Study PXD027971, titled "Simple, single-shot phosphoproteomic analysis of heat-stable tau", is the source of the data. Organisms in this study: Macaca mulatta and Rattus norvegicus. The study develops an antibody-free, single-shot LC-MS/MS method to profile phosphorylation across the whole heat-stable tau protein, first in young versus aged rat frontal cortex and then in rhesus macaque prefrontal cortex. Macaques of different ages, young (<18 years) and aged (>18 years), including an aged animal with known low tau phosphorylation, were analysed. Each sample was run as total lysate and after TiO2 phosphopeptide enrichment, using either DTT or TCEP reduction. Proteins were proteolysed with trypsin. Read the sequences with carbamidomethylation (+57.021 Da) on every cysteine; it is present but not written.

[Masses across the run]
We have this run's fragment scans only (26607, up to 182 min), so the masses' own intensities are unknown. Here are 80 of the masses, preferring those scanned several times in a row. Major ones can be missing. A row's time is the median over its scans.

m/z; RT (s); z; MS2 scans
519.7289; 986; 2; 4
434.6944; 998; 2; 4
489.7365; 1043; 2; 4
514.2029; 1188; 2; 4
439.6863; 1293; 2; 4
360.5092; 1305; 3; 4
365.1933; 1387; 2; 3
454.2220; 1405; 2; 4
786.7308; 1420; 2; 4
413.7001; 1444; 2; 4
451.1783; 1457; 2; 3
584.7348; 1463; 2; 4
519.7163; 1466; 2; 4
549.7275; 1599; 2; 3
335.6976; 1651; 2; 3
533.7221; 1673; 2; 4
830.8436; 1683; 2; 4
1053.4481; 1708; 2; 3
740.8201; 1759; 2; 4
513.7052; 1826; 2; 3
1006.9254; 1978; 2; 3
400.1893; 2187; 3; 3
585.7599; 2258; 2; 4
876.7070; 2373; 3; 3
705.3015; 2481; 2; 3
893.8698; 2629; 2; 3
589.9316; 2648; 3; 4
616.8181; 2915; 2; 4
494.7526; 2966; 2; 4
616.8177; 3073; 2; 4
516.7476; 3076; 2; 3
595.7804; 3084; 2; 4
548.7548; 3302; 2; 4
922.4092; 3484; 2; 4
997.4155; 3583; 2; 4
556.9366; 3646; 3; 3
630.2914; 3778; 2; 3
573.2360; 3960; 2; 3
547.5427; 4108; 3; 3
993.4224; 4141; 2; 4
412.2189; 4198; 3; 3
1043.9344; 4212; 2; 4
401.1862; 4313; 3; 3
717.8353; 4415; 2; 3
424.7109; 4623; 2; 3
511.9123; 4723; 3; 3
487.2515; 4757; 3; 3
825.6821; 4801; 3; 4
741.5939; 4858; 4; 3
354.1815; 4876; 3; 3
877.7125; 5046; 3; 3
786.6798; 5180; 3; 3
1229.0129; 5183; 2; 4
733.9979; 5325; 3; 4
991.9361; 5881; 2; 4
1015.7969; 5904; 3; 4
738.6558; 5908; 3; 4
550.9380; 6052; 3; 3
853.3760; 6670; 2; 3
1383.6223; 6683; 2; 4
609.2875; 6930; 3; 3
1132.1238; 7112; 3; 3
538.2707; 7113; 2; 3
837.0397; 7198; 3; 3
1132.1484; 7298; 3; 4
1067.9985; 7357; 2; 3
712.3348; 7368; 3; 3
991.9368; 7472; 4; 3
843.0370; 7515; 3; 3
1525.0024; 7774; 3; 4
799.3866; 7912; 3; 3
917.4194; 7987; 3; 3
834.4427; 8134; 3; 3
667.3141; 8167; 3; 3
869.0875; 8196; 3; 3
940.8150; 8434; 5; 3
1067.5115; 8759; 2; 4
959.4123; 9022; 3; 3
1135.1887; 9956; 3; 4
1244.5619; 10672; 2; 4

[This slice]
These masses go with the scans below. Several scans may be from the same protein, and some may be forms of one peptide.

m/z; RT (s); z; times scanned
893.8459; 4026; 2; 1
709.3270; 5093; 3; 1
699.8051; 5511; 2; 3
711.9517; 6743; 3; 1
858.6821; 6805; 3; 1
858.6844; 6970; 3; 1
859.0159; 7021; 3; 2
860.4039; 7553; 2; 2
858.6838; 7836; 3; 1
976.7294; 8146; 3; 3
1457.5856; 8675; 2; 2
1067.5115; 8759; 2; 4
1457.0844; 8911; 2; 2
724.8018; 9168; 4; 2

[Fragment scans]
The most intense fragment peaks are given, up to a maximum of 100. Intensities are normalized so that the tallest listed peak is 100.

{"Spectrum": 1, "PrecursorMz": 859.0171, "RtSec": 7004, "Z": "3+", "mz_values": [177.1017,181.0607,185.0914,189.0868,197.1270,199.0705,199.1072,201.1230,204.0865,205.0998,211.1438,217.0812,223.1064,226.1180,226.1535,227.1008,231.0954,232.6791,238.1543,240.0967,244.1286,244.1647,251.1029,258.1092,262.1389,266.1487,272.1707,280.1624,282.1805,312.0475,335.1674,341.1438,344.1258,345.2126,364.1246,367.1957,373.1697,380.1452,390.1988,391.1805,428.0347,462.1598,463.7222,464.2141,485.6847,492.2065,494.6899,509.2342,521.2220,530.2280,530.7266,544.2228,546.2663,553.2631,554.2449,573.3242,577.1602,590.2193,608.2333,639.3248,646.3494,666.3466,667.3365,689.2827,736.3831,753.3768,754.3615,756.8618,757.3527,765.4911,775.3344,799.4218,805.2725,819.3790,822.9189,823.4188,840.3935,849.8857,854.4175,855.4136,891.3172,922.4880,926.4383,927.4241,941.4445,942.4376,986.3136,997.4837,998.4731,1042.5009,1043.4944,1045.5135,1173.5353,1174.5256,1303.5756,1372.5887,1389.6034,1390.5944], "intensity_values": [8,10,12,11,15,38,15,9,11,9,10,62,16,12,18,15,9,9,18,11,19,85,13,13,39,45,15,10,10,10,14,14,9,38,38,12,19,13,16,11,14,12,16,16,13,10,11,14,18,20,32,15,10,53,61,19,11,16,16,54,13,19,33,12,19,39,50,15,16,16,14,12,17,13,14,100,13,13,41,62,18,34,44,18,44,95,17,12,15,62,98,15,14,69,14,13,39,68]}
Peptide matches:
1. QSS(ph)PDQVS(ph)PVSEMTSTSLYQDK picked at isotope +1 | 0.90
2. QS(ph)SPDQVS(ph)PVSEMTSTSLYQDK picked at isotope +1 | 0.10
Too few site-determining ions to place the modification firmly.
Protein: Microtubule-associated protein 1B (EGK_16567, G7MU92)
Interpreted peaks under the best match: 199.0705 b2-NH3, 244.1286 y2-H2O, 262.1389 y2, 341.1438 internal PDQ, 364.1246 internal VS(ph)P, 373.1697 y3-NH3, 390.1988 y3, 553.2631 y4, 577.1602 b5-H2O, 666.3466 y5, 753.3768 y6, 805.2725 b7-NH3, 854.4175 y7, 855.4136 y7 M+1, 891.3172 b8-H3PO4, 941.4445 y8, 1042.5009 y9, 1173.5353 y10, 1174.5256 y21-H3PO4++, 1372.5887 y12-NH3, 1389.6034 y12

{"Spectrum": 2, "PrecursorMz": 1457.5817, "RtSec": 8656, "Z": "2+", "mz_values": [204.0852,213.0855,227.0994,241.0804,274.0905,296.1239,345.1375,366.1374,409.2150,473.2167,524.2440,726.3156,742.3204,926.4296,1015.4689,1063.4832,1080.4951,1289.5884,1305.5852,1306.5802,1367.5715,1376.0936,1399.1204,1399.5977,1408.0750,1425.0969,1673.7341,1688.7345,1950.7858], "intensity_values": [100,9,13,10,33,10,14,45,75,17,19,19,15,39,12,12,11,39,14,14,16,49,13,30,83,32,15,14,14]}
Peptide matches:
1. SEQSSM(ox)SIEFGQES(ph)PEHSLAMDFSR picked at isotope +2 | 0.75
Protein: Microtubule-associated protein 1B (EGK_16567, G7MU92), if the peptide is right
Interpreted peaks: 345.1375 b3, 409.2150 y3, 524.2440 y4, 726.3156 y6, 926.4296 y8, 1063.4832 y9, 1289.5884 y11

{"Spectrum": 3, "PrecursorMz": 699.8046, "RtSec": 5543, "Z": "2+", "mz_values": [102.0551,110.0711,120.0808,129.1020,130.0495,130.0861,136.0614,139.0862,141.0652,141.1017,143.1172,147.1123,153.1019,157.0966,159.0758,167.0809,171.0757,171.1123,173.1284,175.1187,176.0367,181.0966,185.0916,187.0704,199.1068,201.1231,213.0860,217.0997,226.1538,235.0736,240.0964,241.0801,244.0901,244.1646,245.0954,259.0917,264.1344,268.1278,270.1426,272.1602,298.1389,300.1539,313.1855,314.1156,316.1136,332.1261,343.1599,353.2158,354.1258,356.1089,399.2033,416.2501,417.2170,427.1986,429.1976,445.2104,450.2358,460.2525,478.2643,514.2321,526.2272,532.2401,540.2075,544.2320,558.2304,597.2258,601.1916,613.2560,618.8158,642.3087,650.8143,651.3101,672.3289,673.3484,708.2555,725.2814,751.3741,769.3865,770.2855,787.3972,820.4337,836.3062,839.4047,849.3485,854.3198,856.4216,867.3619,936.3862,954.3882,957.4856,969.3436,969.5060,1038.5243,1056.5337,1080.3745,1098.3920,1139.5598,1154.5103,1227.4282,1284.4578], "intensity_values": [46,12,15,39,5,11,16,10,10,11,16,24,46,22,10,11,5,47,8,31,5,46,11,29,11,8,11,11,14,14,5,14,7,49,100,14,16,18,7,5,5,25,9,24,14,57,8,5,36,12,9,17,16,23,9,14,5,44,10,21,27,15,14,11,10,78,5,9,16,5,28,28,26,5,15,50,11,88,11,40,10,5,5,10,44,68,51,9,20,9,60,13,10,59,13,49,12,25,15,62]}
Peptide matches:
1. PM(ox)SISPPDFS(ph)PK | 0.99
Protein: Microtubule-associated protein 1B (EGK_16567, G7MU92)
Interpreted peaks: 120.0808 Imm-F, 129.1020 y1-H2O, 130.0861 y1-NH3, 147.1123 y1, 181.0966 b2-CH4SO, 217.0997 a2, 226.1538 y2-H2O, 244.1646 y2, 245.0954 b2, 268.1278 b3-CH4SO, 313.1855 y3-H3PO4, 314.1156 b3-H2O, 332.1261 b3, 417.2170 a4, 427.1986 b4-H2O, 445.2104 b4, 460.2525 y4-H3PO4, 514.2321 b5-H2O, 532.2401 b5, 558.2304 y4, 650.8143 precursor-H3PO4++, 651.3101 precursor-H3PO4++ M+1, 672.3289 y6-H3PO4, 769.3865 y7-H3PO4, 849.3485 y7-H2O, 856.4216 y8-H3PO4, 867.3619 y7, 936.3862 y8-H2O, 954.3882 y8, 969.5060 y9-H3PO4, 1056.5337 y10-H3PO4, 1154.5103 y10

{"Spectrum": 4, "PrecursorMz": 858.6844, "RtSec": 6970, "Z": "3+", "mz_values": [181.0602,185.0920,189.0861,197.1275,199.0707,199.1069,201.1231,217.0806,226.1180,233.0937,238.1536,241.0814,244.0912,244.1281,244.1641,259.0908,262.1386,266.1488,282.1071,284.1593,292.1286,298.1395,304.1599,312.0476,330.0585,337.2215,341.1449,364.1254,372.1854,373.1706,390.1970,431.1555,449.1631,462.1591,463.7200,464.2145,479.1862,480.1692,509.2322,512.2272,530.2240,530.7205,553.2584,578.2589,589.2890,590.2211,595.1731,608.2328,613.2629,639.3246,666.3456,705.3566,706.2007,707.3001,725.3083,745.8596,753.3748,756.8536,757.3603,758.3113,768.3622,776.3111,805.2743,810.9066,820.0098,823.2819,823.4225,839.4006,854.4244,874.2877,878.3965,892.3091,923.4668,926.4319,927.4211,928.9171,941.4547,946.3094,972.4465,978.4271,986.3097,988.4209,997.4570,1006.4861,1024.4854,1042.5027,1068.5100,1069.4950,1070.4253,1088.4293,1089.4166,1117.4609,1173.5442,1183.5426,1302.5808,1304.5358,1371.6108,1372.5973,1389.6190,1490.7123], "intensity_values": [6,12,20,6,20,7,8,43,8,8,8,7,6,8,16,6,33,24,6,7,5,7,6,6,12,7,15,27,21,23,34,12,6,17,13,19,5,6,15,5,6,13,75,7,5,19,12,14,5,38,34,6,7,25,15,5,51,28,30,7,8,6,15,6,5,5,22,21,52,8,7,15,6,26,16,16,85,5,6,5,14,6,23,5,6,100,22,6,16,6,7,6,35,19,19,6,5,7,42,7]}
Peptide matches:
1. QSS(ph)PDQVS(ph)PVSEMTSTSLYQDK | 0.90
2. QS(ph)SPDQVS(ph)PVSEMTSTSLYQDK | 0.05
Too few site-determining ions to place the modification firmly.
Protein: Microtubule-associated protein 1B (EGK_16567, G7MU92)
Interpreted peaks under the best match: 189.0861 internal TS, 197.1275 internal PV, 199.0707 b2-NH3, 201.1231 internal SL, 217.0806 internal SE, 233.0937 internal MT, 244.0912 internal DQ, 244.1281 y2-H2O, 262.1386 y2, 266.1488 internal PVS-H2O, 284.1593 internal PVS, 292.1286 internal YQ, 341.1449 internal PDQ, 364.1254 internal VS(ph)P, 372.1854 y3-H2O, 373.1706 y3-NH3, 390.1970 y3, 553.2584 y4, 595.1731 b5, 666.3456 y5, 706.2007 b6-NH3, 753.3748 y6, 805.2743 b7-NH3, 854.4244 y7, 941.4547 y8, 1024.4854 y9-H2O, 1042.5027 y9, 1173.5442 y10, 1302.5808 y11, 1371.6108 y12-H2O, 1372.5973 y12-NH3, 1389.6190 y12

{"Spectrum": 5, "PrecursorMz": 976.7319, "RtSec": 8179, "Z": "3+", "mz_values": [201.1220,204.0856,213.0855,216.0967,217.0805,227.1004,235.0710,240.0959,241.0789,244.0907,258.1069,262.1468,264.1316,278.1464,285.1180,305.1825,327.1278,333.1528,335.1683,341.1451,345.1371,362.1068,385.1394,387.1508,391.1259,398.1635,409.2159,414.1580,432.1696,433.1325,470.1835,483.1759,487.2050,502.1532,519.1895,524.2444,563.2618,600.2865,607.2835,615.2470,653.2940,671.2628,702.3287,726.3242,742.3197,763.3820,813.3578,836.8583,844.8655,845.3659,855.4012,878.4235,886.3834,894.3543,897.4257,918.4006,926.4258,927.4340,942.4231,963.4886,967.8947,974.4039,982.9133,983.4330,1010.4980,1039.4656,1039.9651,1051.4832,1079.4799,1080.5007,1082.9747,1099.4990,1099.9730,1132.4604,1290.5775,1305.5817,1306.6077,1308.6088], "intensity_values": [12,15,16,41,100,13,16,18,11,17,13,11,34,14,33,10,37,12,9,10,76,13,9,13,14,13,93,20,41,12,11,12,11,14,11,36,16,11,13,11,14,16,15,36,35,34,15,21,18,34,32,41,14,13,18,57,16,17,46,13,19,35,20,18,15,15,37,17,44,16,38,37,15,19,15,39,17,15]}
Peptide matches:
1. SEQSSM(ox)SIEFGQES(ph)PEHSLAM(ox)DFSR | 0.99
Protein: Microtubule-associated protein 1B (EGK_16567, G7MU92)
Interpreted peaks: 201.1220 internal SI, 216.0967 internal QS, 217.0805 b2, 227.1004 internal PE, 235.0710 internal SM(ox), 240.0959 internal EQ-H2O, 258.1069 internal EQ, 262.1468 y2, 327.1278 b3-H2O, 333.1528 internal FGQ, 345.1371 b3, 409.2159 y3, 414.1580 b4-H2O, 432.1696 b4, 524.2444 y4, 607.2835 y5-CH4SO, 653.2940 y11++, 742.3197 y6, 844.8655 y15-H3PO4++, 845.3659 y15-H3PO4++ M+1, 855.4012 y7, 918.4006 y16-H3PO4++, 942.4231 y8, 982.9133 y17-H3PO4++, 1039.4656 y18-H3PO4++, 1039.9651 y18-H3PO4++ M+1, 1079.4799 y9, 1082.9747 y19-H3PO4++, 1305.5817 y11

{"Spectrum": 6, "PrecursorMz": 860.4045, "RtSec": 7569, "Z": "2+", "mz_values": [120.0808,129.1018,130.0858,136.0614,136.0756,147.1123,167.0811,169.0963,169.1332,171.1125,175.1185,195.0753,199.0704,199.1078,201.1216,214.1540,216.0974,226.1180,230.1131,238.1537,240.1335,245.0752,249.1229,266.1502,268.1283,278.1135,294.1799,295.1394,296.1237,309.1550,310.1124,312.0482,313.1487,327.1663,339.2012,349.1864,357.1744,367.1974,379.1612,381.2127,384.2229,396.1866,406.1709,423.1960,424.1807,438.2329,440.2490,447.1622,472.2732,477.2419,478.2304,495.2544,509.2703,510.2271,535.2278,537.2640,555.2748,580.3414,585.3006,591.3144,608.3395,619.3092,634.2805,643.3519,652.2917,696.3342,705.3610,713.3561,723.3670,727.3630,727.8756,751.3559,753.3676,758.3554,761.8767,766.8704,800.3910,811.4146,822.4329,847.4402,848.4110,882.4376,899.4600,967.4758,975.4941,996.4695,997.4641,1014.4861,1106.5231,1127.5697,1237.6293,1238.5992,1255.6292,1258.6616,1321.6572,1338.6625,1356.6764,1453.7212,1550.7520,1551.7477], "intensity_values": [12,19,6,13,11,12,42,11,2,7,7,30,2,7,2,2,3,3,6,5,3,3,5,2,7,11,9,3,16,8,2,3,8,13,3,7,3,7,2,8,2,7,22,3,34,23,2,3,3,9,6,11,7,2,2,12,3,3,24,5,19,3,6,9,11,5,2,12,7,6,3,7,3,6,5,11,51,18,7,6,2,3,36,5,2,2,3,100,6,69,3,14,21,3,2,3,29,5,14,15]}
Peptide matches:
1. VS(ph)PTQIDVSQFGSFK | 0.99
Protein: Microtubule-associated protein 1B (EGK_16567, G7MU92)
Interpreted peaks: 120.0808 Imm-F, 129.1018 y1-H2O, 130.0858 y1-NH3, 147.1123 y1, 169.0963 b2-H3PO4, 171.1125 internal PT-CO, 199.1078 internal PT, 216.0974 internal SQ, 230.1131 internal TQ, 266.1502 b3-H3PO4, 294.1799 y2, 309.1550 internal PTQ-H2O, 327.1663 internal PTQ, 357.1744 internal QID, 367.1974 b4-H3PO4, 381.2127 y3, 438.2329 y4, 440.2490 internal PTQI, 447.1622 b4-H2O, 495.2544 b5-H3PO4, 555.2748 internal PTQID, 585.3006 y5, 608.3395 b6-H3PO4, 619.3092 y11-H2O++, 696.3342 y6-NH3, 713.3561 y6, 723.3670 b7-H3PO4, 727.3630 y13++, 761.8767 y14-H3PO4++, 800.3910 y7, 811.4146 precursor-H3PO4++, 822.4329 b8-H3PO4, 882.4376 y8-NH3, 899.4600 y8, 996.4695 y9-H2O, 997.4641 y9-NH3, 1014.4861 y9, 1127.5697 y10, 1238.5992 y11-NH3, 1255.6292 y11, 1338.6625 y12-H2O, 1356.6764 y12, 1453.7212 y13

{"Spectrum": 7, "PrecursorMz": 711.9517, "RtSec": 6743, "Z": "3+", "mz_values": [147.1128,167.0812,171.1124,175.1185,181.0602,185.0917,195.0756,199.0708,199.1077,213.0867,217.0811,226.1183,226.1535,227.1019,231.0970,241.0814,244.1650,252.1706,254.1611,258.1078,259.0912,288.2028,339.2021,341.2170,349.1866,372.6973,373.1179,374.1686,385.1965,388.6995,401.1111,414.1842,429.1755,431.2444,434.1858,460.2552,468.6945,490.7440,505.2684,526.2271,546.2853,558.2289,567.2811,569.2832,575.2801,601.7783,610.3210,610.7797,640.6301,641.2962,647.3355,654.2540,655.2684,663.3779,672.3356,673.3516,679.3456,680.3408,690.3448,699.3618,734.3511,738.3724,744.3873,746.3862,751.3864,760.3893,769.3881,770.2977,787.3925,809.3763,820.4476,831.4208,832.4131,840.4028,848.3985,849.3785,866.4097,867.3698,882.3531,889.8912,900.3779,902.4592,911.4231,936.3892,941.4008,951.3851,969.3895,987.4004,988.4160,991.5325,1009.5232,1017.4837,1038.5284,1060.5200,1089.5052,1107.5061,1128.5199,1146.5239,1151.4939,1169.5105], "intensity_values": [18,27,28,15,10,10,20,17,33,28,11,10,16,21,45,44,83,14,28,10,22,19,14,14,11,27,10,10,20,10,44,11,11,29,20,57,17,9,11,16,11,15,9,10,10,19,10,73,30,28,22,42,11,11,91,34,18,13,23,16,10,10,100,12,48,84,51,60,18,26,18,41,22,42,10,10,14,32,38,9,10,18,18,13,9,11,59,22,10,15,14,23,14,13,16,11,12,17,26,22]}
Relative to scan 3, the neutral mass is about 735.24 Da heavier. The peaks in common include scan 3's y1, y2, y4 and y7.
Peptide matches:
1. EECPRPMSIS(ph)PPDFS(ph)PK | 0.99
Protein: Microtubule-associated protein 1B (EGK_16567, G7MU92)
Interpreted peaks: 147.1128 y1, 226.1535 y2-H2O, 231.0970 a2, 241.0814 b2-H2O, 244.1650 y2, 259.0912 b2, 385.1965 y7-H3PO4++, 401.1111 b3-H2O, 434.1858 y7++, 460.2552 y4-H3PO4, 468.6945 y8-H3PO4++, 558.2289 y4, 569.2832 internal PRPMS, 575.2801 y5-H3PO4, 654.2540 b5-H2O, 672.3356 y6-H3PO4, 769.3881 y7-H3PO4, 770.2977 y6, 809.3763 y14-H3PO4++, 867.3698 y7, 882.3531 b7-H2O, 900.3779 b7, 936.3892 y8-H3PO4, 969.3895 b8-H2O, 987.4004 b8, 1169.5105 b10-H3PO4

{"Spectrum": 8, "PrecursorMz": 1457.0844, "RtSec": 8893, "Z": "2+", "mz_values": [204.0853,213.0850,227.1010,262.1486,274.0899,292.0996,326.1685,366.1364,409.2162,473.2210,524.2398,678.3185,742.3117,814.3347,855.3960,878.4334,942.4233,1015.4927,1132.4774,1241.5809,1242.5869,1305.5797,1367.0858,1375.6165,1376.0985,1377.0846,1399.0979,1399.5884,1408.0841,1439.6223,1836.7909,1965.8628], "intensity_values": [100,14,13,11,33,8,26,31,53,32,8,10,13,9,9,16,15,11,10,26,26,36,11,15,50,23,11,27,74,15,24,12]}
Peptide matches:
1. SEQSSMSIEFGQES(ph)PEHSLAM(ox)DFSR picked at isotope +1 | 0.50
2. S(ph)EQSSMSIEFGQESPEHSLAM(ox)DFSR picked at isotope +1 | 0.20
3. SEQS(ph)SMSIEFGQESPEHSLAM(ox)DFSR picked at isotope +1 | 0.05
4. SEQSS(ph)MSIEFGQESPEHSLAM(ox)DFSR picked at isotope +1 | 0.05
Too few site-determining ions to place the modification firmly.
Protein: Microtubule-associated protein 1B (EGK_16567, G7MU92), if the peptide is right
Interpreted peaks under the best match: 262.1486 y2, 409.2162 y3, 524.2398 y4, 678.3185 y6-CH4SO, 742.3117 y6, 855.3960 y7, 878.4334 y8-CH4SO, 942.4233 y8, 1015.4927 y9-CH4SO, 1241.5809 y11-CH4SO, 1242.5869 y11-CH4SO M+1, 1305.5797 y11

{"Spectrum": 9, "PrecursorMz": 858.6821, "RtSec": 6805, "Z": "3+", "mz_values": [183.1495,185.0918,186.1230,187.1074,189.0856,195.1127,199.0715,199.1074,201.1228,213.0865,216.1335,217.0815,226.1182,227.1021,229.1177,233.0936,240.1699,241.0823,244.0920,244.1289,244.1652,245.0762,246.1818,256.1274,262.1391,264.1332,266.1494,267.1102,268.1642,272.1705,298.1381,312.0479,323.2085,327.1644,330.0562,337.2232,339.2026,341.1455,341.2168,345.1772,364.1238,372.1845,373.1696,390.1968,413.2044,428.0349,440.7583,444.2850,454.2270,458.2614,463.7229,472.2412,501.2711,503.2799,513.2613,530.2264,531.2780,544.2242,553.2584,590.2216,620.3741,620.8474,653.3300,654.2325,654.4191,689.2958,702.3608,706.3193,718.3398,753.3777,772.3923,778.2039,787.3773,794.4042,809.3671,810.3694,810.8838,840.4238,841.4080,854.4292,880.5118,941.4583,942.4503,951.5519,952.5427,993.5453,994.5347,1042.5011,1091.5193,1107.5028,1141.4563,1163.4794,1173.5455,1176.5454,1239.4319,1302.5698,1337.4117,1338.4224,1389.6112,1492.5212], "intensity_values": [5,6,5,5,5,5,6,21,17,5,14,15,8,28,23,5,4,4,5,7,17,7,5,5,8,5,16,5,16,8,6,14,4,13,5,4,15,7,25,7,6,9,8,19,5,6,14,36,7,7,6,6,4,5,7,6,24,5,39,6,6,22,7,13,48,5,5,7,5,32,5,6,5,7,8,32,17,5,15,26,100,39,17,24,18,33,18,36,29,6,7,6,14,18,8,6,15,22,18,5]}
The same precursor as scan 4, but 3 min earlier. The peaks in common include scan 4's y4, y6, y7, y8, y9, y10, y11 and y12.
Peptide matches:
1. QSS(ph)PDQVS(ph)PVSEMTSTSLYQDK | 0.80
2. QS(ph)SPDQVS(ph)PVSEMTSTSLYQDK | 0.05
Too few site-determining ions to place the modification firmly.
Protein: Microtubule-associated protein 1B (EGK_16567, G7MU92)
Interpreted peaks under the best match: 199.0715 b2-NH3, 244.1289 y2-H2O, 262.1391 y2, 341.1455 internal PDQ, 364.1238 internal VS(ph)P, 372.1845 y3-H2O, 373.1696 y3-NH3, 390.1968 y3, 413.2044 internal PVSE, 553.2584 y4, 753.3777 y6, 854.4292 y7, 941.4583 y8, 1042.5011 y9, 1173.5455 y10, 1302.5698 y11, 1389.6112 y12

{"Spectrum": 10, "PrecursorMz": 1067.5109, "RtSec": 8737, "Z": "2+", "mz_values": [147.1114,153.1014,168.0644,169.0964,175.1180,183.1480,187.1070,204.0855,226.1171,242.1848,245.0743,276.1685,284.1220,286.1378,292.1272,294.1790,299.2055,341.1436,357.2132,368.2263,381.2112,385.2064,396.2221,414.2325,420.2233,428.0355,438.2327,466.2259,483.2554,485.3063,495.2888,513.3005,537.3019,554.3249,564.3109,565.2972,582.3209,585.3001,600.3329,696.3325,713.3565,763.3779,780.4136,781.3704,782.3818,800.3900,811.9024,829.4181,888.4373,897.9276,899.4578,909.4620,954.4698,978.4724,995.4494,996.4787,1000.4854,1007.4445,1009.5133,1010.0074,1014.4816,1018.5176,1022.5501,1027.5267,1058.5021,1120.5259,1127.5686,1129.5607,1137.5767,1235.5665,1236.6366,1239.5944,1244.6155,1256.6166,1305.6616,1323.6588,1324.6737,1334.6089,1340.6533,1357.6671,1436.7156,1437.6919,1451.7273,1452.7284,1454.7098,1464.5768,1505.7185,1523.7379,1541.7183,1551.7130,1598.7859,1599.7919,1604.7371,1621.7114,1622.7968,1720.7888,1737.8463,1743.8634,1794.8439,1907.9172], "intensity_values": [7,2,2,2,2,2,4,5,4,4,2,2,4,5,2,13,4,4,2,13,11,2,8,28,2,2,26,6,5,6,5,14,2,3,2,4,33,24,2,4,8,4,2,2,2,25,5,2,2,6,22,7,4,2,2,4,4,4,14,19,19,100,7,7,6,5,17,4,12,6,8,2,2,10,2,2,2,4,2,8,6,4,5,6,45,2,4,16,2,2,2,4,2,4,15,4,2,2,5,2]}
Relative to scan 6, this peptide measures about 414.21 Da heavier. The peaks in common include that scan's y3, y4, y5, y6, y7, y8, y9 and y10.
Peptide matches:
1. KLGDVSPT(ph)Q(deam)IDVSQFGSFK | 0.90
Protein: Microtubule-associated protein 1B (EGK_16567, G7MU92)
Interpreted peaks: 147.1114 y1, 169.0964 internal VS-H2O, 187.1070 internal VS, 242.1848 b2, 276.1685 y2-H2O, 286.1378 internal LGD, 292.1272 internal FGS, 294.1790 y2, 299.2055 b3, 381.2112 y3, 385.2064 internal LGDV, 396.2221 b4-H2O, 414.2325 b4, 420.2233 y4-H2O, 438.2327 y4, 485.3063 a5, 495.2888 b5-H2O, 513.3005 b5, 582.3209 b6-H2O, 585.3001 y5, 600.3329 b6, 696.3325 y6-NH3, 713.3565 y6, 780.4136 b8-H3PO4, 782.3818 y7-H2O, 800.3900 y7, 811.9024 y15-H3PO4++, 897.9276 y17-H3PO4++, 899.4578 y8, 909.4620 b9-H3PO4, 954.4698 y18-H3PO4++, 996.4787 y9-H2O, 1007.4445 b9, 1014.4816 y9, 1018.5176 precursor-H3PO4++, 1022.5501 b10-H3PO4, 1058.5021 precursor-H2O++, 1120.5259 b10, 1127.5686 y10, 1137.5767 b11-H3PO4, 1235.5665 b11, 1236.6366 b12-H3PO4, 1239.5944 y11-NH3, 1256.6166 y11, 1323.6588 b13-H3PO4, 1324.6737 b13-H3PO4 M+1, 1334.6089 b12, 1436.7156 y13-H3PO4, 1451.7273 b14-H3PO4, 1452.7284 b14-H3PO4 M+1, 1523.7379 y14-H3PO4, 1598.7859 b15-H3PO4, 1599.7919 b15-H3PO4 M+1, 1621.7114 y14, 1622.7968 y15-H3PO4, 1720.7888 y15, 1737.8463 y16-H3PO4, 1794.8439 y17-H3PO4, 1907.9172 y18-H3PO4

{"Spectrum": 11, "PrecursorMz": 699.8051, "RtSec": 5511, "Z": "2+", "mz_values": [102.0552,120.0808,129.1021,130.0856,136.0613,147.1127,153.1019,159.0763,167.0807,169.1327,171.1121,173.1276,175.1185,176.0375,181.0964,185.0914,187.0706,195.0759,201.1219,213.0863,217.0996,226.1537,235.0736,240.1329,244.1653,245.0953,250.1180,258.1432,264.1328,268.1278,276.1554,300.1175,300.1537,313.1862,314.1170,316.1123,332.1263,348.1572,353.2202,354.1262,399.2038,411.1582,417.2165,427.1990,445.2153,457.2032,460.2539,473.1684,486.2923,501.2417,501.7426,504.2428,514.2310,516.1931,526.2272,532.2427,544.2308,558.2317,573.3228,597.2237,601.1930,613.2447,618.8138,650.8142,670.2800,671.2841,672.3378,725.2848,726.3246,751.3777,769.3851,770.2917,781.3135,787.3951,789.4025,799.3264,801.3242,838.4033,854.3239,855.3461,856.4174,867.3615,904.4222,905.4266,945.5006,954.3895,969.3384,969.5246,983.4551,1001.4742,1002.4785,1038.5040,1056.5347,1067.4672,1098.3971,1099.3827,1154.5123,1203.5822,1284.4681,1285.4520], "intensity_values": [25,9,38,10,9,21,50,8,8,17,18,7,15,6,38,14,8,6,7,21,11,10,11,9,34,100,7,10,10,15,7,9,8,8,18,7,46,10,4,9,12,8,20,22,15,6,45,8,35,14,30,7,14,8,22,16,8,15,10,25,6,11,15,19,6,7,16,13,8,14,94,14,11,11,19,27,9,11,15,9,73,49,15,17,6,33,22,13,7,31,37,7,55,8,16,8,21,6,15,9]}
Same precursor as scan 3. Shared peaks include that scan's b4, b5, y1, y2, y4, y7, y8 and y10.
Peptide matches:
1. PM(ox)SISPPDFS(ph)PK | 0.80
2. P(ox)MSISPPDFS(ph)PK | 0.20
Too few site-determining ions to place the modification firmly.
Protein: Microtubule-associated protein 1B (EGK_16567, G7MU92)
Interpreted peaks under the best match: 120.0808 Imm-F, 129.1021 y1-H2O, 130.0856 y1-NH3, 147.1127 y1, 167.0807 internal SP-H2O, 173.1276 internal SI-CO, 181.0964 b2-CH4SO, 185.0914 internal SP, 201.1219 internal SI, 213.0863 internal PD, 217.0996 a2, 226.1537 y2-H2O, 235.0736 internal M(ox)S, 244.1653 y2, 245.0953 b2, 268.1278 b3-CH4SO, 313.1862 y3-H3PO4, 314.1170 b3-H2O, 332.1263 b3, 348.1572 internal M(ox)SI, 411.1582 y3, 417.2165 a4, 427.1990 b4-H2O, 445.2153 b4, 460.2539 y4-H3PO4, 514.2310 b5-H2O, 532.2427 b5, 558.2317 y4, 650.8142 precursor-H3PO4++, 672.3378 y6-H3PO4, 769.3851 y7-H3PO4, 856.4174 y8-H3PO4, 867.3615 y7, 954.3895 y8, 1056.5347 y10-H3PO4, 1154.5123 y10, 1203.5822 y11-H3PO4

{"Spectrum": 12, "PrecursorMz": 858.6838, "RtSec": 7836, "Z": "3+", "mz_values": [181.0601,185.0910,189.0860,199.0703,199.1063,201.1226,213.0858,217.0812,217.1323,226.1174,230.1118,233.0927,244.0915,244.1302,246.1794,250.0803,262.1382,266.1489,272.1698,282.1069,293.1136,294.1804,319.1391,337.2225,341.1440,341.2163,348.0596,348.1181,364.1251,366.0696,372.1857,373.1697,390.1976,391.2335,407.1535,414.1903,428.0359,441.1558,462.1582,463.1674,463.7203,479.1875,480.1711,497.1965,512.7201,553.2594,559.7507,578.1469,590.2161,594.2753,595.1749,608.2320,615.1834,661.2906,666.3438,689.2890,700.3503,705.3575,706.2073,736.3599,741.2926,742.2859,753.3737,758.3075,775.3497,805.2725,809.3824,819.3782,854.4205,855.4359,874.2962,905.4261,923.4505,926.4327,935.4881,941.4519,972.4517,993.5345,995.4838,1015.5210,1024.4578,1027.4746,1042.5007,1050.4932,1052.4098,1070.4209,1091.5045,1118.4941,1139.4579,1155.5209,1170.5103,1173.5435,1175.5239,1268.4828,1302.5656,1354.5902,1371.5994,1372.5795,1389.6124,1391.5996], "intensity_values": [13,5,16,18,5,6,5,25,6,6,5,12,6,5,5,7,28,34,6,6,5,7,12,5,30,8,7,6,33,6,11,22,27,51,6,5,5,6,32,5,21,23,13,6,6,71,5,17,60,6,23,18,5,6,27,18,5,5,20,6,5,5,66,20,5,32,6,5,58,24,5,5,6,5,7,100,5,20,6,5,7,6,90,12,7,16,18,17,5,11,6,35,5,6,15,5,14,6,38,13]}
Same precursor as scan 4, but 14 min later. The peaks in common include that scan's y4, y5, y6, y7, y8, y9, y10 and y12.
Peptide matches:
1. QSS(ph)PDQVS(ph)PVSEMTSTSLYQDK | 0.95
2. QS(ph)SPDQVS(ph)PVSEMTSTSLYQDK | 0.05
Too few site-determining ions to place the modification firmly.
Protein: Microtubule-associated protein 1B (EGK_16567, G7MU92)
Interpreted peaks under the best match: 185.0910 internal PD-CO, 189.0860 internal TS, 199.0703 b2-NH3, 201.1226 internal SL, 213.0858 internal PD, 217.0812 internal SE, 233.0927 internal MT, 244.0915 internal DQ, 244.1302 y2-H2O, 262.1382 y2, 341.1440 internal PDQ, 348.1181 internal SEM, 364.1251 internal VS(ph)P, 366.0696 b3-NH3, 372.1857 y3-H2O, 373.1697 y3-NH3, 390.1976 y3, 407.1535 internal YQD, 497.1965 b5-H3PO4, 553.2594 y4, 578.1469 b5-NH3, 595.1749 b5, 666.3438 y5, 706.2073 b6-NH3, 753.3737 y6, 805.2725 b7-NH3, 854.4205 y7, 923.4505 y8-H2O, 941.4519 y8, 1042.5007 y9, 1155.5209 y10-H2O, 1173.5435 y10, 1371.5994 y12-H2O, 1372.5795 y12-NH3, 1389.6124 y12

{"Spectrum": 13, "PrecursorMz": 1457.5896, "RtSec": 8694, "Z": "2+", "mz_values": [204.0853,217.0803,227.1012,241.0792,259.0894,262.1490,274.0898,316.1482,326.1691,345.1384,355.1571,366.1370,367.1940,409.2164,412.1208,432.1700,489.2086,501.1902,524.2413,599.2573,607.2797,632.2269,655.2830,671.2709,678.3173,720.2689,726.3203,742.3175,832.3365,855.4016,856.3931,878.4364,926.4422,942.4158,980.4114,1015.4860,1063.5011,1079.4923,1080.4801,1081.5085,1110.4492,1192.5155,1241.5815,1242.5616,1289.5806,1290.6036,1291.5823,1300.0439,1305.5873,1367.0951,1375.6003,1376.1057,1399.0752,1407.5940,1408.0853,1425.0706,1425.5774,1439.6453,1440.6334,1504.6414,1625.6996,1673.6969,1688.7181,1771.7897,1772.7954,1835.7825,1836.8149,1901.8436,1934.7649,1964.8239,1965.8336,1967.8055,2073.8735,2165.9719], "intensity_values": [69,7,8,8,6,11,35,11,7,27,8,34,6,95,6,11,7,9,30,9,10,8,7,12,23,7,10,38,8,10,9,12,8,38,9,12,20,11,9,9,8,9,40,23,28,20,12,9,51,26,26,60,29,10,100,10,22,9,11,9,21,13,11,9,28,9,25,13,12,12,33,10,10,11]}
Peptide matches:
1. SEQSSMSIEFGQES(ph)PEHSLAM(ox)DFSR picked at isotope +2 | 0.99
Protein: Microtubule-associated protein 1B (EGK_16567, G7MU92)
Interpreted peaks: 217.0803 b2, 262.1490 y2, 345.1384 b3, 409.2164 y3, 432.1700 b4, 501.1902 b5-H2O, 524.2413 y4, 607.2797 y5-CH4SO, 632.2269 b6-H2O, 671.2709 y5, 678.3173 y6-CH4SO, 742.3175 y6, 832.3365 b8-H2O, 855.4016 y7, 878.4364 y8-CH4SO, 942.4158 y8, 980.4114 b18-H3PO4++, 1015.4860 y9-CH4SO, 1079.4923 y9, 1241.5815 y11-CH4SO, 1305.5873 y11, 1407.5940 precursor-H3PO4++, 1408.0853 precursor-H3PO4++ M+1, 1688.7181 y15-H3PO4, 1835.7825 y16-H3PO4, 1964.8239 y17-H3PO4, 1965.8336 y17-H3PO4 M+1

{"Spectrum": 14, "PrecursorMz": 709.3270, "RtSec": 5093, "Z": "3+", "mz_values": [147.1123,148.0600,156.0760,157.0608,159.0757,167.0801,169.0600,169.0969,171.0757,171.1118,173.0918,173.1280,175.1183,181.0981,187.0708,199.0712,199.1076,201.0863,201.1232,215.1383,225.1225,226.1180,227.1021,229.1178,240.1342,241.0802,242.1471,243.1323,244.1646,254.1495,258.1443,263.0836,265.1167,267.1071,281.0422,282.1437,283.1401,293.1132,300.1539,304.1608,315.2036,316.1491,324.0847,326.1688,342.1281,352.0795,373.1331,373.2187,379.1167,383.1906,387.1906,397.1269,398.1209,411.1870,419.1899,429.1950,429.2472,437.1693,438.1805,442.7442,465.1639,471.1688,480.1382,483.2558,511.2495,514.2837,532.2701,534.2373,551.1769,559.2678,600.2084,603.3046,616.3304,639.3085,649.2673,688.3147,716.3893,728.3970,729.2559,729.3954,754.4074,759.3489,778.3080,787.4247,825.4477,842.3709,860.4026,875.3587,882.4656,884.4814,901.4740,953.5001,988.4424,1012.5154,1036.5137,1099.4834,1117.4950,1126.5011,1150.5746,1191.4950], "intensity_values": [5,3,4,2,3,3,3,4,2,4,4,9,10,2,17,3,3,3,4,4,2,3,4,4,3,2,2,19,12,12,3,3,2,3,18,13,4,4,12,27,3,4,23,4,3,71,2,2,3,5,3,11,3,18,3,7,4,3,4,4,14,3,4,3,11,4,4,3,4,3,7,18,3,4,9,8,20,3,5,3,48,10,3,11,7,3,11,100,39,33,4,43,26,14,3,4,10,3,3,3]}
Peptide matches:
1. KTDDVEATSS(ph)QPALALDER | 0.60
2. KTDDVEATS(ph)SQPALALDER | 0.35
Too few site-determining ions to place the modification firmly.
Protein: Microtubule-associated protein 1B (EGK_16567, G7MU92)
Interpreted peaks under the best match: 173.0918 b3++, 175.1183 y1, 304.1608 y2, 419.1899 y3, 442.7442 y8++, 532.2701 y4, 559.2678 b5, 603.3046 y5, 688.3147 b6, 716.3893 y6, 759.3489 b7, 787.4247 y7, 860.4026 b8, 884.4814 y8

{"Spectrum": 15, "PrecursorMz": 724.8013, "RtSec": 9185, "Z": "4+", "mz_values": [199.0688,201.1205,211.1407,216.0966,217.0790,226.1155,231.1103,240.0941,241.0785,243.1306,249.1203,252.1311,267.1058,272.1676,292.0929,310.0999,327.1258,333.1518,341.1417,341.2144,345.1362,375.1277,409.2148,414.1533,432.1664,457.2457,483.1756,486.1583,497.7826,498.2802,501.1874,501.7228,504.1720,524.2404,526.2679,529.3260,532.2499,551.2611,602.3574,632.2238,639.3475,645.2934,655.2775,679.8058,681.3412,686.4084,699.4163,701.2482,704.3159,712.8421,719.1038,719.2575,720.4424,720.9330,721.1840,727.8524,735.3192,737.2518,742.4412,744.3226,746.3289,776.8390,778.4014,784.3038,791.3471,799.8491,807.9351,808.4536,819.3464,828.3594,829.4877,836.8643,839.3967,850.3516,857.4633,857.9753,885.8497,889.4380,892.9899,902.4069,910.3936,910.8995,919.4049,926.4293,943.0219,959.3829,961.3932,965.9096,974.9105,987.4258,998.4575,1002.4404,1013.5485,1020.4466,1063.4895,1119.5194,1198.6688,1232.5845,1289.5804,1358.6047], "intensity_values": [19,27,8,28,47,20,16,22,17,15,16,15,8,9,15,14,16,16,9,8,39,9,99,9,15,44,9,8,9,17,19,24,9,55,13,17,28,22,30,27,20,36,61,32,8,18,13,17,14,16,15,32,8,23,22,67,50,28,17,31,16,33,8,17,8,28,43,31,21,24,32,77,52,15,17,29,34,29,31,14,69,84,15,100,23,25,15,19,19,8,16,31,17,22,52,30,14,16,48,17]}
Compared with scan 5, the neutral mass is about 32.00 Da lighter. Shared peaks include that scan's b2, b3, b4, y3 and y4.
Peptide matches:
1. SEQSSMSIEFGQES(ph)PEHSLAMDFSR | 0.99
Protein: Microtubule-associated protein 1B (EGK_16567, G7MU92)
Interpreted peaks: 199.0688 b2-H2O, 201.1205 internal SI, 216.0966 internal QS, 217.0790 b2, 243.1306 internal IE, 267.1058 internal EH, 327.1258 b3-H2O, 333.1518 internal FGQ, 345.1362 b3, 409.2148 y3, 414.1533 b4-H2O, 432.1664 b4, 501.1874 b5-H2O, 524.2404 y4, 532.2499 y9++, 632.2238 b6-H2O, 645.2934 y11++, 655.2775 y5, 679.8058 y12-H3PO4++, 719.2575 b7-H2O, 744.3226 y13-H3PO4++, 784.3038 y13-H2O++, 836.8643 y15-H3PO4++, 839.3967 y7, 850.3516 b8, 885.8497 y15++, 910.3936 y16-H3PO4++, 910.8995 y16-H3PO4++ M+1, 926.4293 y8, 959.3829 y16++, 974.9105 y17-H3PO4++, 1063.4895 y9, 1289.5804 y11, 1358.6047 y12-H3PO4

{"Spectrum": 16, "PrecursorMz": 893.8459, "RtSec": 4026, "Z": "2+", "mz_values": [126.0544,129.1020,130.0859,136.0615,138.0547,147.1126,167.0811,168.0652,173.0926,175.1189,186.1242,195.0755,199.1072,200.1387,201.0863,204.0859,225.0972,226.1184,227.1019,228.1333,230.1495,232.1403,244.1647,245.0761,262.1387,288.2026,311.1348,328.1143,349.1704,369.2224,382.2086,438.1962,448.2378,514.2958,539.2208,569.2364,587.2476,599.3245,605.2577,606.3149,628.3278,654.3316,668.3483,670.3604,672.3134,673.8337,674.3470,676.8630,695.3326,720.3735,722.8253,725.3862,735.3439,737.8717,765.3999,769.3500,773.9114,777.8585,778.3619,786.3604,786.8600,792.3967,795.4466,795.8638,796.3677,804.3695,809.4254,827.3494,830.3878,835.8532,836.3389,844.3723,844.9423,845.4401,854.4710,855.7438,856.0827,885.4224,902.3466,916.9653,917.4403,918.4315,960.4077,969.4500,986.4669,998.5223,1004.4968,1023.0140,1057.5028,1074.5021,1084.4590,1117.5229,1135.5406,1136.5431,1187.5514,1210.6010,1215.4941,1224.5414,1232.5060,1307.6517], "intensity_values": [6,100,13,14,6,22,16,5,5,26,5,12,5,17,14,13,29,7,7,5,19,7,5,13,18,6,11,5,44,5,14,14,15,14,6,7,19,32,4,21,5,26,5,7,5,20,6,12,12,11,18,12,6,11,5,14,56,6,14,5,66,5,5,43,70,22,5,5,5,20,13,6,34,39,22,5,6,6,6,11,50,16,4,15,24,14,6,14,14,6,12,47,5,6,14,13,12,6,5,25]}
Peptide matches:
1. EDTKMS(ph)IS(ph)EGTVSDK | 0.95
Protein: Microtubule-associated protein 1B (EGK_16567, G7MU92)
Interpreted peaks: 129.1020 y1-H2O, 130.0859 y1-NH3, 147.1126 y1, 245.0761 b2, 262.1387 y2, 328.1143 b3-H2O, 349.1704 y3, 448.2378 y4, 587.2476 b5-H2O, 605.2577 b5, 722.8253 y13-H3PO4++, 735.3439 y7, 804.3695 y8-H3PO4, 902.3466 y8, 1084.4590 y10-H3PO4, 1215.4941 y11-H3PO4

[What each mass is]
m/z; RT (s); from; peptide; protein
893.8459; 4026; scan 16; EDTKMS(ph)IS(ph)EGTVSDK; Microtubule-associated protein 1B (G7MU92)
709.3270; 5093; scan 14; KTDDVEATSS(ph)QPALALDER (site uncertain); Microtubule-associated protein 1B (G7MU92)
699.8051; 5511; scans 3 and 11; PM(ox)SISPPDFS(ph)PK; Microtubule-associated protein 1B (G7MU92)
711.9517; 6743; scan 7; EECPRPMSIS(ph)PPDFS(ph)PK; Microtubule-associated protein 1B (G7MU92)
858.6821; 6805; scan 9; QSS(ph)PDQVS(ph)PVSEMTSTSLYQDK (site uncertain); Microtubule-associated protein 1B (G7MU92)
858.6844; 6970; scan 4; QSS(ph)PDQVS(ph)PVSEMTSTSLYQDK (site uncertain); Microtubule-associated protein 1B (G7MU92)
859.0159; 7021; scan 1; QSS(ph)PDQVS(ph)PVSEMTSTSLYQDK picked at isotope +1 (site uncertain); Microtubule-associated protein 1B (G7MU92)
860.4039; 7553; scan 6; VS(ph)PTQIDVSQFGSFK; Microtubule-associated protein 1B (G7MU92)
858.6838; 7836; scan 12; QSS(ph)PDQVS(ph)PVSEMTSTSLYQDK (site uncertain); Microtubule-associated protein 1B (G7MU92)
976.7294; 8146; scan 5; SEQSSM(ox)SIEFGQES(ph)PEHSLAM(ox)DFSR; Microtubule-associated protein 1B (G7MU92)
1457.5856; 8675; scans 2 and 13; SEQSSMSIEFGQES(ph)PEHSLAM(ox)DFSR picked at isotope +2; Microtubule-associated protein 1B (G7MU92)
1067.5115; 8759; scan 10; KLGDVSPT(ph)Q(deam)IDVSQFGSFK; Microtubule-associated protein 1B (G7MU92)
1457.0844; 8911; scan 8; SEQSSMSIEFGQES(ph)PEHSLAM(ox)DFSR picked at isotope +1 (only a guess); Microtubule-associated protein 1B (G7MU92), if the peptide is right
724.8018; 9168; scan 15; SEQSSMSIEFGQES(ph)PEHSLAMDFSR; Microtubule-associated protein 1B (G7MU92)

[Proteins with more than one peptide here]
- Scans 1, 3, 4, 5, 6, 7, 9, 10, 11, 12, 13, 14, 15 and 16: 8 peptides of Microtubule-associated protein 1B (EGK_16567, G7MU92). These scans cover residues 1436-1457, 1477-1529, 1611-1627 and 1640-1664 of its 2468 residues. Scans 2 and 8 may belong here too.